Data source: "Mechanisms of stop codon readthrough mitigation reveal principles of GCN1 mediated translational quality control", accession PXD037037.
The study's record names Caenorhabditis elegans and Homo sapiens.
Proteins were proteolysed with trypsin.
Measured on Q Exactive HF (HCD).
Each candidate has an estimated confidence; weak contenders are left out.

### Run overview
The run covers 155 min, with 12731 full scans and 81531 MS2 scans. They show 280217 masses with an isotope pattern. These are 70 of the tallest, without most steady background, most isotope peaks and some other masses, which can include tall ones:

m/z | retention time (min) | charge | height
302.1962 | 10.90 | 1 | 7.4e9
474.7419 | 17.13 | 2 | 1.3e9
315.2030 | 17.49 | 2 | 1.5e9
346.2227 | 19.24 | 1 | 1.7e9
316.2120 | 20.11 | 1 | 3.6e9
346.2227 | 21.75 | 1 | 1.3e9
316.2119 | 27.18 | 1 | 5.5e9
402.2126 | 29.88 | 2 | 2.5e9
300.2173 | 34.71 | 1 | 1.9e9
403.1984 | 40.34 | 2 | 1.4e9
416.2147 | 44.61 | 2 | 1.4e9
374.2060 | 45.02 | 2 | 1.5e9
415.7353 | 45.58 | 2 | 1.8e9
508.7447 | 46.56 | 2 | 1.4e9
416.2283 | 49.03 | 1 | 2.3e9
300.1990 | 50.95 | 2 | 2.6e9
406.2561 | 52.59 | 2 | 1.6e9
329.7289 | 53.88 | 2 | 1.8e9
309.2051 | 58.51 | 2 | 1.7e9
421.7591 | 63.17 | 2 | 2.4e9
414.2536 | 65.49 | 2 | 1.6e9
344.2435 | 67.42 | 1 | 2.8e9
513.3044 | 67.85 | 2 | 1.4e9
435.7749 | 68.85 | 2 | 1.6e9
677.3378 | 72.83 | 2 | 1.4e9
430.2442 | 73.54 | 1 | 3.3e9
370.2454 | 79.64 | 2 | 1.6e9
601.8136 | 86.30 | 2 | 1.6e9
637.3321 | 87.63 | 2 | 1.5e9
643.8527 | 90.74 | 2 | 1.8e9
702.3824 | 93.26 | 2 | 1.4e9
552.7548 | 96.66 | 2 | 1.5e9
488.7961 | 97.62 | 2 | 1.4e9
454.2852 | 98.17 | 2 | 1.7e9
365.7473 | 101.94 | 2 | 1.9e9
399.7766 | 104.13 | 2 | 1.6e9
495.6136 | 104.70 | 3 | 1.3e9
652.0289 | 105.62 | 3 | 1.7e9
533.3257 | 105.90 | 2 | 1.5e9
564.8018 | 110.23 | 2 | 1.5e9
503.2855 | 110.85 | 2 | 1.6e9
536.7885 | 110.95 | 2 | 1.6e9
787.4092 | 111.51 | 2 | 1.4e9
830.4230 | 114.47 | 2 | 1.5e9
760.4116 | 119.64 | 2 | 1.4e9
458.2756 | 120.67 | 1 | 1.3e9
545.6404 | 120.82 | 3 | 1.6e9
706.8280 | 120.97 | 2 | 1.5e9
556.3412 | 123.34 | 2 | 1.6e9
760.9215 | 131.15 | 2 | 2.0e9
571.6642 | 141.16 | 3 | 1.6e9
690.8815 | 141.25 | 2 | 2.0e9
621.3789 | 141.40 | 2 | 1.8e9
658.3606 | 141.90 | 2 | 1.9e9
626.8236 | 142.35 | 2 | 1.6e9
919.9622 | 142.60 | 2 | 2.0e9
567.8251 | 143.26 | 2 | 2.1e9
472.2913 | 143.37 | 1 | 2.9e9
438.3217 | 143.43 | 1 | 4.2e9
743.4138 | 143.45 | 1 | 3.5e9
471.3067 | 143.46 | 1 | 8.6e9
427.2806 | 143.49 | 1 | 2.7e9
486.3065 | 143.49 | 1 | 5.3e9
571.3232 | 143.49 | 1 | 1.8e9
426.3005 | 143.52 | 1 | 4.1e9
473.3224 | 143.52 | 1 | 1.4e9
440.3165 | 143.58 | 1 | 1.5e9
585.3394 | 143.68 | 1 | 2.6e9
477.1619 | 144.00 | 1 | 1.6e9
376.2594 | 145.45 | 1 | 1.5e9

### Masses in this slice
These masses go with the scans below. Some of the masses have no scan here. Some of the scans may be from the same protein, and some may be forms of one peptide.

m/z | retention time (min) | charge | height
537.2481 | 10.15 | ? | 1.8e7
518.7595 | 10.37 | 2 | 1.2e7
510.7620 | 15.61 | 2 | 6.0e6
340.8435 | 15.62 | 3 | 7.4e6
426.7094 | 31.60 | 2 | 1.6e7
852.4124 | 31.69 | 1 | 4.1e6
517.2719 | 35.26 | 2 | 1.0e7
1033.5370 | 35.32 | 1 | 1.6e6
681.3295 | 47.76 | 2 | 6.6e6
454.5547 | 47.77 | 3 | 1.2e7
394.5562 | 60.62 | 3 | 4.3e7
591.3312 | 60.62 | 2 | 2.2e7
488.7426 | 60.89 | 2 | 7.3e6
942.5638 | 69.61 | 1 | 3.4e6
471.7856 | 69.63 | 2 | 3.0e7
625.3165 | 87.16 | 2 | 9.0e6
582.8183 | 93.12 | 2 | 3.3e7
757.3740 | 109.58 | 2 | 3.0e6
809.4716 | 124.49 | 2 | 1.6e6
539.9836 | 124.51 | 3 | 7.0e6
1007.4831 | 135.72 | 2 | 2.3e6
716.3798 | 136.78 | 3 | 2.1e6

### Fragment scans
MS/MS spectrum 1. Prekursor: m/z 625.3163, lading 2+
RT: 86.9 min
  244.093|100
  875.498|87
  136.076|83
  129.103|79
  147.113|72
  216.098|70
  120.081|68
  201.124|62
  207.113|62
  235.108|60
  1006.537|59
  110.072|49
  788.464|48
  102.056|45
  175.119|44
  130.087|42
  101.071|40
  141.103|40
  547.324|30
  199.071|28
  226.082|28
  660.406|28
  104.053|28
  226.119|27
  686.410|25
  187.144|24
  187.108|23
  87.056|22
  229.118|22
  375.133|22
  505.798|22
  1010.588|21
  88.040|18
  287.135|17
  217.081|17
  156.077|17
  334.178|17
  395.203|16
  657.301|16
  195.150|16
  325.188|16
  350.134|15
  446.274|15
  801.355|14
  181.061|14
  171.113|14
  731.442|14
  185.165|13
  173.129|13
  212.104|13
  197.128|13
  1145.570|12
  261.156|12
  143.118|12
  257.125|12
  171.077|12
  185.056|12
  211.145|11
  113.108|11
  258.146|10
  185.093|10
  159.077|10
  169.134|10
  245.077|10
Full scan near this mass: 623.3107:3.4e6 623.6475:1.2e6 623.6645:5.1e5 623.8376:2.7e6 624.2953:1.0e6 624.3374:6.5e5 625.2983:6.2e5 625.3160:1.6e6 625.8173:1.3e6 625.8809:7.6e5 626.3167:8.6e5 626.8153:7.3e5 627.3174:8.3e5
Candidate: NEMSGALTGLTR
Conf.: 0.99
Lower-ranked matches: none in contention
Annotation: 175.119 y1, 446.274 y4, 547.324 y5, 660.406 y6, 731.442 y7, 788.464 y8, 875.498 y9, 1006.537 y10, 244.093 b2, 375.133 b3, 226.082 b2-H2O, 87.056 a1, 216.098 a2, 102.056 immonium E, 104.053 immonium M

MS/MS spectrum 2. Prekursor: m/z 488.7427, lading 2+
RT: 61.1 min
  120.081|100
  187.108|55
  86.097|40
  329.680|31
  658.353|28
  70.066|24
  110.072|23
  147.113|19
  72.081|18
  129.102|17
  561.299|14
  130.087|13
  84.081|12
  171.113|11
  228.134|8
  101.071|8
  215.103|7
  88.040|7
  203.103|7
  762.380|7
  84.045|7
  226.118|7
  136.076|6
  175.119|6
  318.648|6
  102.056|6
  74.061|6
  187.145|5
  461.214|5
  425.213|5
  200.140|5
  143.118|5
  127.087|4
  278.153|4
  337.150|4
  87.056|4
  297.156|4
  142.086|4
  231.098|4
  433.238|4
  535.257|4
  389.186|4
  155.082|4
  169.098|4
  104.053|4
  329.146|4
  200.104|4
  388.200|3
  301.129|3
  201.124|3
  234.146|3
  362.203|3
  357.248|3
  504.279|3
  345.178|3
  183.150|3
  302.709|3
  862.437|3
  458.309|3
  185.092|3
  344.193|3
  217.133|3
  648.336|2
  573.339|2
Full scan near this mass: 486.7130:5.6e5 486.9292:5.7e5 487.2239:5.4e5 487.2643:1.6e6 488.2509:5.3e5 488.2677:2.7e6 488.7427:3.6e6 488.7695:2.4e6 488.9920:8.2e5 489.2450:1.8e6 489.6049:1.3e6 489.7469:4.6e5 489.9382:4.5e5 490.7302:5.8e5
Candidate: DVNLEQMK
Conf.: 0.98
Lower-ranked matches: none in contention
Annotation: 147.113 y1, 278.153 y2, 535.257 y4, 648.336 y5, 762.380 y6, 215.103 b2, 329.146 b3, 129.102 y1-H2O, 130.087 y1-NH3, 388.200 y3-H2O, 389.186 y3-NH3, 88.040 a1, 187.108 a2, 72.081 immonium V, 84.045 immonium E-H2O, 84.081 immonium K-NH3, 86.097 immonium L/I, 87.056 immonium N, 101.071 immonium Q, 102.056 immonium E, 104.053 immonium M
Likely co-fragmented peptide: LGFPGAAQSK, 2+, precursor 488.27. Ions: 171.113 b2, 234.146 y2, 362.203 y3, 433.238 y4, 504.279 y5, 561.299 y6, 658.353 y7, 862.437 y9

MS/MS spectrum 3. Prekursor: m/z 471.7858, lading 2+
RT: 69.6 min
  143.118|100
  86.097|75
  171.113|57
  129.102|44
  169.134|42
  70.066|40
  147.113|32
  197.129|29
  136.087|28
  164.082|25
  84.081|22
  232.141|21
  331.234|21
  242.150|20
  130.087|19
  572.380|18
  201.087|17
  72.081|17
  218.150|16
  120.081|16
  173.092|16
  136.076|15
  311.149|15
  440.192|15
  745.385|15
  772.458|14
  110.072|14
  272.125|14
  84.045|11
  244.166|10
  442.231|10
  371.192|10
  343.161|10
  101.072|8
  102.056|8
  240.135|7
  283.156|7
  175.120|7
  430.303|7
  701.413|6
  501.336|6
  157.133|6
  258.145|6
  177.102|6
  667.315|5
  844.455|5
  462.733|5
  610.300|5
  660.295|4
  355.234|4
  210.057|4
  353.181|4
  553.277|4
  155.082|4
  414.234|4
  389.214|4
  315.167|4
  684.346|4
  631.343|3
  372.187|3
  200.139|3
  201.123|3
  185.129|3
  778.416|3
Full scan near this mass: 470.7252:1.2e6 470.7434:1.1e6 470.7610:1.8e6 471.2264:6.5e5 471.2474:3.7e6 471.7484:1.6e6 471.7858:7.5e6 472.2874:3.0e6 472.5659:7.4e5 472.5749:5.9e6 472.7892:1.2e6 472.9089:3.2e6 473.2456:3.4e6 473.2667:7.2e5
Candidate: GLAEAAVIAK
Conf.: 0.99
Lower-ranked matches: none in contention
Annotation: 147.113 y1, 218.150 y2, 331.234 y3, 430.303 y4, 501.336 y5, 572.380 y6, 701.413 y7, 772.458 y8, 171.113 b2, 242.150 b3, 371.192 b4, 442.231 b5, 129.102 y1-H2O, 130.087 y1-NH3, 200.139 y2-H2O, 201.123 y2-NH3, 353.181 b4-H2O, 143.118 a2, 414.234 a5, 157.133 internal-LA-CO, 173.092 internal-AE-CO, 185.129 internal-LA, 201.087 internal-AE, 272.125 internal-AEA, 343.161 internal-AEAA, 355.234 internal-AAVI, 72.081 immonium V, 84.045 immonium E-H2O, 84.081 immonium K-NH3, 86.097 immonium L/I, 102.056 immonium E

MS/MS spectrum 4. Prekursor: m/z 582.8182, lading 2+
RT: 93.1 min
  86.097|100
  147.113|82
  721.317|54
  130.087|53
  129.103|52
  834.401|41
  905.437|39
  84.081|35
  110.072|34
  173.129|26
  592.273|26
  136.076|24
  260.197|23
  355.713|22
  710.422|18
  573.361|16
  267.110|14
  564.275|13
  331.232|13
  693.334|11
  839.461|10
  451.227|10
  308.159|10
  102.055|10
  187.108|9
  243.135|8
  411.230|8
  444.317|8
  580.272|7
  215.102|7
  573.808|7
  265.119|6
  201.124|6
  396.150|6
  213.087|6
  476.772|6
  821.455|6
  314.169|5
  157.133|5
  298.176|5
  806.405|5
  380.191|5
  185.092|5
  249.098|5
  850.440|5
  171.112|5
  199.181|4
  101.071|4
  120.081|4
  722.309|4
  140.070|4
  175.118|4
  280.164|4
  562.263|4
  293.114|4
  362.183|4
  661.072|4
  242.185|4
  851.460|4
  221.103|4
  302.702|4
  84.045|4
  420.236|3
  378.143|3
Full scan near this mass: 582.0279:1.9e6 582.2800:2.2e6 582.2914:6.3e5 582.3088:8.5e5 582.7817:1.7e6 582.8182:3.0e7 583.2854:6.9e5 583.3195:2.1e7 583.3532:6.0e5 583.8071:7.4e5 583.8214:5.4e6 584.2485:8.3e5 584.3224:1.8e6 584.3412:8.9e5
Candidate: (-17.03)-QTIEHELALK
Conf.: 0.99
Lower-ranked matches: none in contention
Annotation: 147.113 y1, 260.197 y2, 331.232 y3, 444.317 y4, 573.361 y5, 710.422 y6, 355.713 y6++, 839.461 y7, 420.236 y7++, 476.772 y8++, 213.087 b2, 592.273 b5, 721.317 b6, 834.401 b7, 905.437 b8, 129.103 y1-H2O, 130.087 y1-NH3, 242.185 y2-H2O, 821.455 y7-H2O, 411.230 y7-H2O++, 308.159 b3-H2O, 84.045 a1, 185.092 a2, 298.176 a3, 564.275 a5, 806.405 a7, 573.808 prec-H2O++, 243.135 internal-IE, 249.098 internal-EH-H2O, 267.110 internal-EH, 314.169 internal-ELA, 362.183 internal-IEH-H2O, 378.143 internal-EHE-H2O, 380.191 internal-IEH, 396.150 internal-EHE, 451.227 internal-HELA, 84.081 immonium K-NH3, 86.097 immonium L/I, 101.071 immonium Q, 102.055 immonium E, 110.072 immonium H

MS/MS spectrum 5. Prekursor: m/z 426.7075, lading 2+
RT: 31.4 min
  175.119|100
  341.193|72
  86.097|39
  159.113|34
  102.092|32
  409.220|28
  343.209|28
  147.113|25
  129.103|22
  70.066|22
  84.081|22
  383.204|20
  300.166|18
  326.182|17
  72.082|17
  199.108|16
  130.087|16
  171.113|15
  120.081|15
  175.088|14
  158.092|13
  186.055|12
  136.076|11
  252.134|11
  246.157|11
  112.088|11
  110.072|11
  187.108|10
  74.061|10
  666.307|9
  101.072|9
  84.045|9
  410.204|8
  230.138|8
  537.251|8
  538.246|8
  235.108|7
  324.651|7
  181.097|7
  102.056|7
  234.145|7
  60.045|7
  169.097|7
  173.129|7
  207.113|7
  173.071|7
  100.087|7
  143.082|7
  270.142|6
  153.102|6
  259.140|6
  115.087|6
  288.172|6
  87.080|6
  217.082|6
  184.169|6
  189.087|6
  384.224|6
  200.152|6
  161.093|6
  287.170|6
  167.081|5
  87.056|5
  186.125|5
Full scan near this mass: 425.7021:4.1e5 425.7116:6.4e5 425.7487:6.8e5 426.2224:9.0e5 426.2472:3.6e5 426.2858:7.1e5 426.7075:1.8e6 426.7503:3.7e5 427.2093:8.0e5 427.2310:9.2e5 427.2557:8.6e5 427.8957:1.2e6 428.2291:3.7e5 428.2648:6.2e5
Candidate: SVQMMTR
Conf.: 0.85
Lower-ranked matches: none in contention
Annotation: 175.119 y1, 538.246 y4, 666.307 y5, 187.108 b2, 158.092 y1-NH3, 259.140 y2-NH3, 324.651 y5-H2O++, 169.097 b2-H2O, 60.045 a1, 159.113 a2, 287.170 a3, 72.082 immonium V, 74.061 immonium T, 84.045 immonium Q-NH3, 101.072 immonium Q, 112.088 immonium R-NH3

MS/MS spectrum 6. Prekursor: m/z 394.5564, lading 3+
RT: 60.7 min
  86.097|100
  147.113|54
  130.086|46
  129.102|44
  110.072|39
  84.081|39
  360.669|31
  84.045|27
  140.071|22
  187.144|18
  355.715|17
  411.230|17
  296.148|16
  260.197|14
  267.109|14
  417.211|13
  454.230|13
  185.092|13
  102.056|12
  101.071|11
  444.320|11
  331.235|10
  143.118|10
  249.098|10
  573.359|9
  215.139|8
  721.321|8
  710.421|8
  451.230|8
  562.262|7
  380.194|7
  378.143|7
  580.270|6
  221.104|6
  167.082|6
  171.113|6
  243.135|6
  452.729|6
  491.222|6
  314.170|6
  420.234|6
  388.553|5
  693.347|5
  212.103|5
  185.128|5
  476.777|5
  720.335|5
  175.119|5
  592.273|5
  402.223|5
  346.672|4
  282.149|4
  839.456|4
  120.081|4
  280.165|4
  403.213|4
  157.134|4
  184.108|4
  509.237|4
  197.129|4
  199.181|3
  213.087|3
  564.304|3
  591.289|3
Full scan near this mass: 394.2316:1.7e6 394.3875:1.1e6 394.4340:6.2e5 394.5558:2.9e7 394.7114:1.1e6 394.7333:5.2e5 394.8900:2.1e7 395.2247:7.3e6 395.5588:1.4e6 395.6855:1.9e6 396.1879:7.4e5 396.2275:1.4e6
Compared with scan 4, the neutral mass is about 17.03 Da heavier. Shared peaks include that scan's y3, y4, y5, y6, y6++, y7, y7++ and y8++.
Candidate: QTIEHELALK
Conf.: 0.99
Lower-ranked matches: none in contention
Annotation: 147.113 y1, 260.197 y2, 331.235 y3, 444.320 y4, 573.359 y5, 710.421 y6, 355.715 y6++, 839.456 y7, 420.234 y7++, 476.777 y8++, 129.102 y1-H2O, 130.086 y1-NH3, 411.230 y7-H2O++, 212.103 b2-H2O, 213.087 b2-NH3, 454.230 b4-H2O, 591.289 b5-H2O, 592.273 b5-NH3, 296.148 b5-H2O++, 720.335 b6-H2O, 721.321 b6-NH3, 360.669 b6-H2O++, 417.211 b7-H2O++, 452.729 b8-H2O++, 101.071 a1, 388.553 prec-H2O+++, 157.134 internal-LA-CO, 185.128 internal-LA, 187.144 internal-TI-CO, 197.129 internal-TI-H2O, 215.139 internal-TI, 243.135 internal-IE, 249.098 internal-EH-H2O, 267.109 internal-EH, 314.170 internal-ELA, 380.194 internal-IEH, 451.230 internal-HELA, 509.237 internal-IEHE, 84.045 immonium E-H2O, 84.081 immonium K-NH3, 86.097 immonium L/I, 102.056 immonium E, 110.072 immonium H

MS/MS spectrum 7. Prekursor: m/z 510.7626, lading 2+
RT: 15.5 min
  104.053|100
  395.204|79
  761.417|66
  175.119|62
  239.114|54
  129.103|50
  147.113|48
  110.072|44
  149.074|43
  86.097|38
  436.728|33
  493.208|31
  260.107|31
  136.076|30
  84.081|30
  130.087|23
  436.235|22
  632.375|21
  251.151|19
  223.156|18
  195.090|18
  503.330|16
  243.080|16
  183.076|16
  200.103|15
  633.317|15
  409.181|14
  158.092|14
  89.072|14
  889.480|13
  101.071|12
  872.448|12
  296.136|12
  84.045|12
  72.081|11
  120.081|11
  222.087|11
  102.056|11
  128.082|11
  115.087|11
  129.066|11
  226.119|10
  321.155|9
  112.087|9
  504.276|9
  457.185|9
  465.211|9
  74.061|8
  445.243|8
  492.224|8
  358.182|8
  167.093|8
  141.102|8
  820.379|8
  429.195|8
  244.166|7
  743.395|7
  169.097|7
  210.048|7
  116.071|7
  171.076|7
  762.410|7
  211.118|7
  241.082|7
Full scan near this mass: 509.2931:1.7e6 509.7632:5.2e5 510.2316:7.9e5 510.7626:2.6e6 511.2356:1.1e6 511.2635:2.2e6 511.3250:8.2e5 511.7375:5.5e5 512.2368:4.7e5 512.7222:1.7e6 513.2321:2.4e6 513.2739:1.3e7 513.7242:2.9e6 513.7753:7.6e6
Candidate: MQEESLRK
Conf.: 0.98
Lower-ranked matches: none in contention
Annotation: 147.113 y1, 503.330 y4, 632.375 y5, 761.417 y6, 889.480 y7, 445.243 y7++, 260.107 b2, 129.103 y1-H2O, 130.087 y1-NH3, 872.448 y7-NH3, 436.235 y7-H2O++, 436.728 y7-NH3++, 243.080 b2-NH3, 429.195 b7-NH3++, 84.045 immonium E-H2O, 84.081 immonium K-NH3, 86.097 immonium L/I, 101.071 immonium Q, 102.056 immonium E, 104.053 immonium M, 112.087 immonium R-NH3

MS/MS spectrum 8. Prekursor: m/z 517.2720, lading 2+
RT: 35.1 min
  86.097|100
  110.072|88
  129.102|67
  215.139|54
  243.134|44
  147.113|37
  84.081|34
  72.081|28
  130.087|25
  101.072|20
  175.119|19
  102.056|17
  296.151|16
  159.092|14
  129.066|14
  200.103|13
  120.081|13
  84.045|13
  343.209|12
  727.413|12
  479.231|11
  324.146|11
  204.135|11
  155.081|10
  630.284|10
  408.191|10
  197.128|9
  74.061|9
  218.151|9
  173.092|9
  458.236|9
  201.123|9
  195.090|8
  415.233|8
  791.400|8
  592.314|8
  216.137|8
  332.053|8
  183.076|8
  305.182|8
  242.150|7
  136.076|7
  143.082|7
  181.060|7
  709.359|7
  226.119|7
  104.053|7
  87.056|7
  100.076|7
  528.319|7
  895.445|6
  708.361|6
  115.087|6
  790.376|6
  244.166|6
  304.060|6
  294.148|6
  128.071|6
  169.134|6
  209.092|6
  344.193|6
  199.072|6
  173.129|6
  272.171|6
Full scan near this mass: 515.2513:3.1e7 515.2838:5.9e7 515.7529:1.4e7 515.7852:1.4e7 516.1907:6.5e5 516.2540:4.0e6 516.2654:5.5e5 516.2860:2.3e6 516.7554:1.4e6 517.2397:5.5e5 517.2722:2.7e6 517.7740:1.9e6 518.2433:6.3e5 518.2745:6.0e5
Candidate: IEAQLANM(+15.99)K
Conf.: 0.99
Lower-ranked matches: none in contention
Annotation: 147.113 y1, 294.148 y2, 408.191 y3, 479.231 y4, 592.314 y5, 791.400 y7, 243.134 b2, 129.102 y1-H2O, 130.087 y1-NH3, 344.193 y3-CH4SO, 415.233 y4-CH4SO, 727.413 y7-CH4SO, 215.139 a2, 84.045 immonium E-H2O, 84.081 immonium K-NH3, 86.097 immonium L/I, 87.056 immonium N, 101.072 immonium Q, 102.056 immonium E, 104.053 immonium M

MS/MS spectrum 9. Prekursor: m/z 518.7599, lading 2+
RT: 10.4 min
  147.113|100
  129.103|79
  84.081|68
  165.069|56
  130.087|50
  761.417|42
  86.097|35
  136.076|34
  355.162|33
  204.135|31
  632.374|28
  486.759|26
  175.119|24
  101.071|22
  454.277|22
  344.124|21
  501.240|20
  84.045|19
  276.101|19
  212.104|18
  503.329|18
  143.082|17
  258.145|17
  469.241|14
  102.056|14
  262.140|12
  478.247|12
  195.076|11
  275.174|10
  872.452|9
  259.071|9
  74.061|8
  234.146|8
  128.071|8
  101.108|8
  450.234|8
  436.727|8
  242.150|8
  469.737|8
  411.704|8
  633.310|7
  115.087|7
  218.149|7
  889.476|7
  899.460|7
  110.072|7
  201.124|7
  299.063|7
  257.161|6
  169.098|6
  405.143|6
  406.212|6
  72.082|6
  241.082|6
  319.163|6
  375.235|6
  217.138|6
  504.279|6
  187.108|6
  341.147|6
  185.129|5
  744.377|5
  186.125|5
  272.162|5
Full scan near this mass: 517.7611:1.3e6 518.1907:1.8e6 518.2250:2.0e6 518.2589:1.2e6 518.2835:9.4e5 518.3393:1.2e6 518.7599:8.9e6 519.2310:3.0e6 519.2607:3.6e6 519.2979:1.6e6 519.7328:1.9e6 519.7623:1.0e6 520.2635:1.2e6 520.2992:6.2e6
Against scan 7, the neutral mass is about 15.99 Da heavier. Shared peaks include that scan's y1, y4, y5, y6 and y7. Moved by the same mass: scan 7's b2 to 276.101.
Candidate: M(+15.99)QEESLRK
Conf.: 0.99
Lower-ranked matches: none in contention
Annotation: 147.113 y1, 503.329 y4, 632.374 y5, 761.417 y6, 889.476 y7, 276.101 b2, 405.143 b3, 129.103 y1-H2O, 130.087 y1-NH3, 872.452 y7-NH3, 436.727 y7-NH3++, 212.104 b2-CH4SO, 341.147 b3-CH4SO, 486.759 prec-CH4SO++, 84.045 immonium E-H2O, 84.081 immonium K-NH3, 86.097 immonium L/I, 101.071 immonium Q, 101.108 immonium K, 102.056 immonium E

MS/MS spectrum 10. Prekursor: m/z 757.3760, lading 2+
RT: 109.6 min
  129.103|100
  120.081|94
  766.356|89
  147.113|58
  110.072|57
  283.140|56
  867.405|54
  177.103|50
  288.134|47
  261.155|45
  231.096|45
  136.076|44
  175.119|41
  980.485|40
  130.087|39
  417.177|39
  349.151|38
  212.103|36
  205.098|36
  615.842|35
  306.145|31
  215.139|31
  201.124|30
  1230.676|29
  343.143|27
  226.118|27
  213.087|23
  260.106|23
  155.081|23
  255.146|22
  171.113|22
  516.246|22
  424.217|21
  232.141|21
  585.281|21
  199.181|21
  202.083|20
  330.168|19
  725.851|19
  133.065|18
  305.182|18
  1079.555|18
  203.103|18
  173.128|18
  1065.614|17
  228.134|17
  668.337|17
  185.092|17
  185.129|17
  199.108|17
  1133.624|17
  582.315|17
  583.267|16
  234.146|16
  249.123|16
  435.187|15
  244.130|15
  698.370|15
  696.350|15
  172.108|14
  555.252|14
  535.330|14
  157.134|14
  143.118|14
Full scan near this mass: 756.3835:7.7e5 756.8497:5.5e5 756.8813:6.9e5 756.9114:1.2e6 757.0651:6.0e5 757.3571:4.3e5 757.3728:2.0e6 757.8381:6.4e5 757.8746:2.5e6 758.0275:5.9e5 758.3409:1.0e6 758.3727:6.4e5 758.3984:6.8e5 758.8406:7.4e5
Candidate: GFTEVITPNMYNK
Conf.: 0.99
Lower-ranked matches: none in contention
Annotation: 147.113 y1, 261.155 y2, 424.217 y3, 555.252 y4, 766.356 y6, 867.405 y7, 980.485 y8, 1079.555 y9, 205.098 b2, 306.145 b3, 435.187 b4, 129.103 y1-H2O, 130.087 y1-NH3, 244.130 y2-NH3, 288.134 b3-H2O, 417.177 b4-H2O, 516.246 b5-H2O, 177.103 a2, 171.113 internal-TP-CO, 199.108 internal-TP, 203.103 internal-TE-CO, 212.103 internal-PN, 213.087 internal-TE-H2O, 215.139 internal-IT, 231.096 internal-TE, 249.123 internal-FT, 330.168 internal-TEV, 343.143 internal-PNM, 120.081 immonium F, 136.076 immonium Y

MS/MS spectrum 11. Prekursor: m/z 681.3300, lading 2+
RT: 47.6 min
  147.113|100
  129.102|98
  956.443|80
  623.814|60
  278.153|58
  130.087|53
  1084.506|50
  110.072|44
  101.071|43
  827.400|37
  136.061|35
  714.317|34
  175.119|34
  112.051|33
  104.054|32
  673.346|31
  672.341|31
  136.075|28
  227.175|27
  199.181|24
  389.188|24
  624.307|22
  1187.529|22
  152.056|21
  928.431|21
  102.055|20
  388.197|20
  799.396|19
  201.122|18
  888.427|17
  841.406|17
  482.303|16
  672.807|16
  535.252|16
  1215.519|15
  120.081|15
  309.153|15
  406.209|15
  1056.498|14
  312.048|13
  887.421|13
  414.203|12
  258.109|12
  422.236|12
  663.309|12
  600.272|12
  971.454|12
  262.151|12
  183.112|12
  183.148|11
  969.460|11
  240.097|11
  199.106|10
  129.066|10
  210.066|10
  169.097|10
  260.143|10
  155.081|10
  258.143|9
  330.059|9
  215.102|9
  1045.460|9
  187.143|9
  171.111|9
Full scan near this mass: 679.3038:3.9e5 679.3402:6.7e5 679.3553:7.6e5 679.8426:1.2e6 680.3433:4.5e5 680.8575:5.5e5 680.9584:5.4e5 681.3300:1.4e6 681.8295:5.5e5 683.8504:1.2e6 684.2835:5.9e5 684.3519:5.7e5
Compared with scan 2, this peptide measures about 385.17 Da heavier. Shared peaks include that scan's y1, y2 and y4. Moved by the same mass: scan 2's b2 to 600.272 (b5 here), b3 to 714.317 (b6 here).
Candidate: DNRDVNLEQMK
Conf.: 0.99
Lower-ranked matches: none in contention
Annotation: 147.113 y1, 278.153 y2, 406.209 y3, 535.252 y4, 623.814 y10++, 600.272 b5, 714.317 b6, 827.400 b7, 414.203 b7++, 956.443 b8, 1084.506 b9, 129.102 y1-H2O, 130.087 y1-NH3, 260.143 y2-H2O, 389.188 y3-NH3, 672.807 prec-NH3++, 101.071 immonium Q, 102.055 immonium E, 104.054 immonium M

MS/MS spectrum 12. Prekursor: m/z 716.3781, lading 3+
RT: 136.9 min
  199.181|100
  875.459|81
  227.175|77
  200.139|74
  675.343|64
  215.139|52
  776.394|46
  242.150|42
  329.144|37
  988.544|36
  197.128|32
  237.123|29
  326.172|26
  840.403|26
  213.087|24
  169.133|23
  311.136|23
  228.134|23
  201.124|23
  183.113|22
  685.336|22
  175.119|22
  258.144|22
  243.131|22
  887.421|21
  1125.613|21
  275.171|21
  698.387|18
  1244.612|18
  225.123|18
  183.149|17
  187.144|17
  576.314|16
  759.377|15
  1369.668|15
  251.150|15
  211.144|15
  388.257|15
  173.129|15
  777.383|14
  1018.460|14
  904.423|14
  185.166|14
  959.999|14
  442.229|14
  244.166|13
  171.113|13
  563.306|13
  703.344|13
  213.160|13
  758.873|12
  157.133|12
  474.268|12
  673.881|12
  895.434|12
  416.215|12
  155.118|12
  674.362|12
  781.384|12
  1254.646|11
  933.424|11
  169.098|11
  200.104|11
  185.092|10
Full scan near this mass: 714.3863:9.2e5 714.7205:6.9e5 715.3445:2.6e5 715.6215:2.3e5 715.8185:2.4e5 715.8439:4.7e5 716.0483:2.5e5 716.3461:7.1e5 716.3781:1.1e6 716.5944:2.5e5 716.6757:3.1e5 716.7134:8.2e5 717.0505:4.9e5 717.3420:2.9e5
Candidate: ILLQYFN(+0.98)EHIVTPATSGSR
Conf.: 0.98
Lower-ranked matches: none in contention
Annotation: 175.119 y1, 675.343 y7, 776.394 y8, 875.459 y9, 988.544 y10, 1125.613 y11, 563.306 y11++, 1254.646 y12, 1369.668 y13, 685.336 y13++, 758.873 y14++, 840.403 y15++, 904.423 y16++, 227.175 b2, 895.434 y16-H2O++, 199.181 a2, 759.377 y14++ isotope

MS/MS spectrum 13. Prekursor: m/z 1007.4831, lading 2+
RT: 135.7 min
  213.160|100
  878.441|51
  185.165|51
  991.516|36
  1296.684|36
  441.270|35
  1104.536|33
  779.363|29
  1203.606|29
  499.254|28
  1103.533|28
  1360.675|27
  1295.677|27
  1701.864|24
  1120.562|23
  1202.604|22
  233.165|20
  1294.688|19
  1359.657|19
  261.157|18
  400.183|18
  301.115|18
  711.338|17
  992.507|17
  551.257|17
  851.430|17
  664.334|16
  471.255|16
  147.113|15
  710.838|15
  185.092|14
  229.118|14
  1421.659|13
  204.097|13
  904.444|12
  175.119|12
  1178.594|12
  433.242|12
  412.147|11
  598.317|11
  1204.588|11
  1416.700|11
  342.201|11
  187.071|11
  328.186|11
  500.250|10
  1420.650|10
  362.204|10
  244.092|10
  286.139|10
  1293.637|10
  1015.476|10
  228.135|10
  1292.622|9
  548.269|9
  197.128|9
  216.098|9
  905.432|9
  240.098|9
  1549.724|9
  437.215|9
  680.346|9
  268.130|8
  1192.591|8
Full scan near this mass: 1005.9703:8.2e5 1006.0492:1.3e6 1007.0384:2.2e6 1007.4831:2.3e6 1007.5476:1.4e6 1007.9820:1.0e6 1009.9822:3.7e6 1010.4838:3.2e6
Candidate: TTAFNDATNSLADMSIVSR
Conf.: 0.70
Lower-ranked matches: none in contention
Annotation: 175.119 y1, 878.441 y8, 991.516 y9, 1192.591 y11, 1293.637 y12, 185.092 b2-H2O

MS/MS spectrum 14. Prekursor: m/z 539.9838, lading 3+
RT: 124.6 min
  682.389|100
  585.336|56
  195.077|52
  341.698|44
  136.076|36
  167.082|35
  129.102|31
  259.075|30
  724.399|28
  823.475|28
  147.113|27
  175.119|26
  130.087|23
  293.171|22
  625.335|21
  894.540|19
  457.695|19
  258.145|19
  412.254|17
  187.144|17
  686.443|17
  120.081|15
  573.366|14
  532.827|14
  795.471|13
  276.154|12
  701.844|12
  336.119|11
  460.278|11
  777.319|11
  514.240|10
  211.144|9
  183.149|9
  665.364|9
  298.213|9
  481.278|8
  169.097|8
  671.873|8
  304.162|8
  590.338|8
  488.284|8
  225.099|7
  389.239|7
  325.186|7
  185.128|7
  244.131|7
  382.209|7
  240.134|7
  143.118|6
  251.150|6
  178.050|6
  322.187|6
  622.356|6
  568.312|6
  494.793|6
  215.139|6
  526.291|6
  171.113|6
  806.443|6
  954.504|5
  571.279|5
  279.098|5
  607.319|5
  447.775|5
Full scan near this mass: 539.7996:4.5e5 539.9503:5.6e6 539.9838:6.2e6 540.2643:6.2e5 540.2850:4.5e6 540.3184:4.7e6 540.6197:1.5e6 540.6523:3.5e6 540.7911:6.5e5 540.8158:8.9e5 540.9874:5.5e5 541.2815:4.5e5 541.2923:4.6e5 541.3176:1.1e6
Candidate: KDPLNGVVLPPALER
Conf.: 0.99
Lower-ranked matches: none in contention
Annotation: 175.119 y1, 304.162 y2, 488.284 y4, 585.336 y5, 293.171 y5++, 682.389 y6, 341.698 y6++, 795.471 y7, 894.540 y8, 447.775 y8++, 244.131 b2, 568.312 b5, 625.335 b6, 724.399 b7, 823.475 b8, 665.364 y6-NH3, 389.239 y7-H2O++, 607.319 b6-H2O, 806.443 b8-NH3, 169.097 internal-PA, 183.149 internal-PL-CO, 185.128 internal-AL, 211.144 internal-PL, 325.186 internal-PLN, 382.209 internal-PLNG, 481.278 internal-PLNGV

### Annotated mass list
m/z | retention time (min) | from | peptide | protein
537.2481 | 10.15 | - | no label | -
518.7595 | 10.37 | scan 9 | M(+15.99)QEESLRK | atad-3
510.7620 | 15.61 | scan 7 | MQEESLRK | atad-3
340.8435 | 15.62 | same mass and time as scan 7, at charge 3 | MQEESLRK | atad-3
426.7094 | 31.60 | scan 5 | SVQMMTR | atad-3
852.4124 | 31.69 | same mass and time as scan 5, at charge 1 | SVQMMTR | atad-3
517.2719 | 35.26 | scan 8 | IEAQLANM(+15.99)K | atad-3
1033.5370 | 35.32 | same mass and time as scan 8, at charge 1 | IEAQLANM(+15.99)K | atad-3
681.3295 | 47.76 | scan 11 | DNRDVNLEQMK | atad-3
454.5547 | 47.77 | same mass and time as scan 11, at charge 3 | DNRDVNLEQMK | atad-3
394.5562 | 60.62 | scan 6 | QTIEHELALK | atad-3
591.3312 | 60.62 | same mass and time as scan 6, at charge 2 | QTIEHELALK | atad-3
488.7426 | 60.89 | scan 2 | DVNLEQMK | atad-3
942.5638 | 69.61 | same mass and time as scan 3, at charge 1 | GLAEAAVIAK | tars-1
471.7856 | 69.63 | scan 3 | GLAEAAVIAK | tars-1
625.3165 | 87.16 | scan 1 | NEMSGALTGLTR | tars-1
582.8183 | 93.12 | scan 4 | (-17.03)-QTIEHELALK | atad-3
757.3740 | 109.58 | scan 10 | GFTEVITPNMYNK | tars-1
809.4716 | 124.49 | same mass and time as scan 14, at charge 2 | KDPLNGVVLPPALER | atad-3
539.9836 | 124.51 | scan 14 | KDPLNGVVLPPALER | atad-3
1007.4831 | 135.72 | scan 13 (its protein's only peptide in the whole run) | TTAFNDATNSLADMSIVSR (uncertain) | pdtf-1, if the peptide is right (rests on one peptide)
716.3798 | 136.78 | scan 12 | ILLQYFN(+0.98)EHIVTPATSGSR | atad-3

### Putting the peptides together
- Scans 1, 3 and 10: 3 peptides of Threonine--tRNA ligase, cytoplasmic (tars-1, P52709). These scans cover residues 111-120, 367-379 and 442-453 of its 725 residues.
- Scans 2, 4, 5, 6, 7, 8, 9, 11, 12 and 14: 8 peptides of ATPase family AAA domain-containing protein 3 (atad-3, Q20748). These scans cover residues 93-101, 148-155, 169-178, 199-209, 300-306, 309-323 and 481-499 of its 595 residues.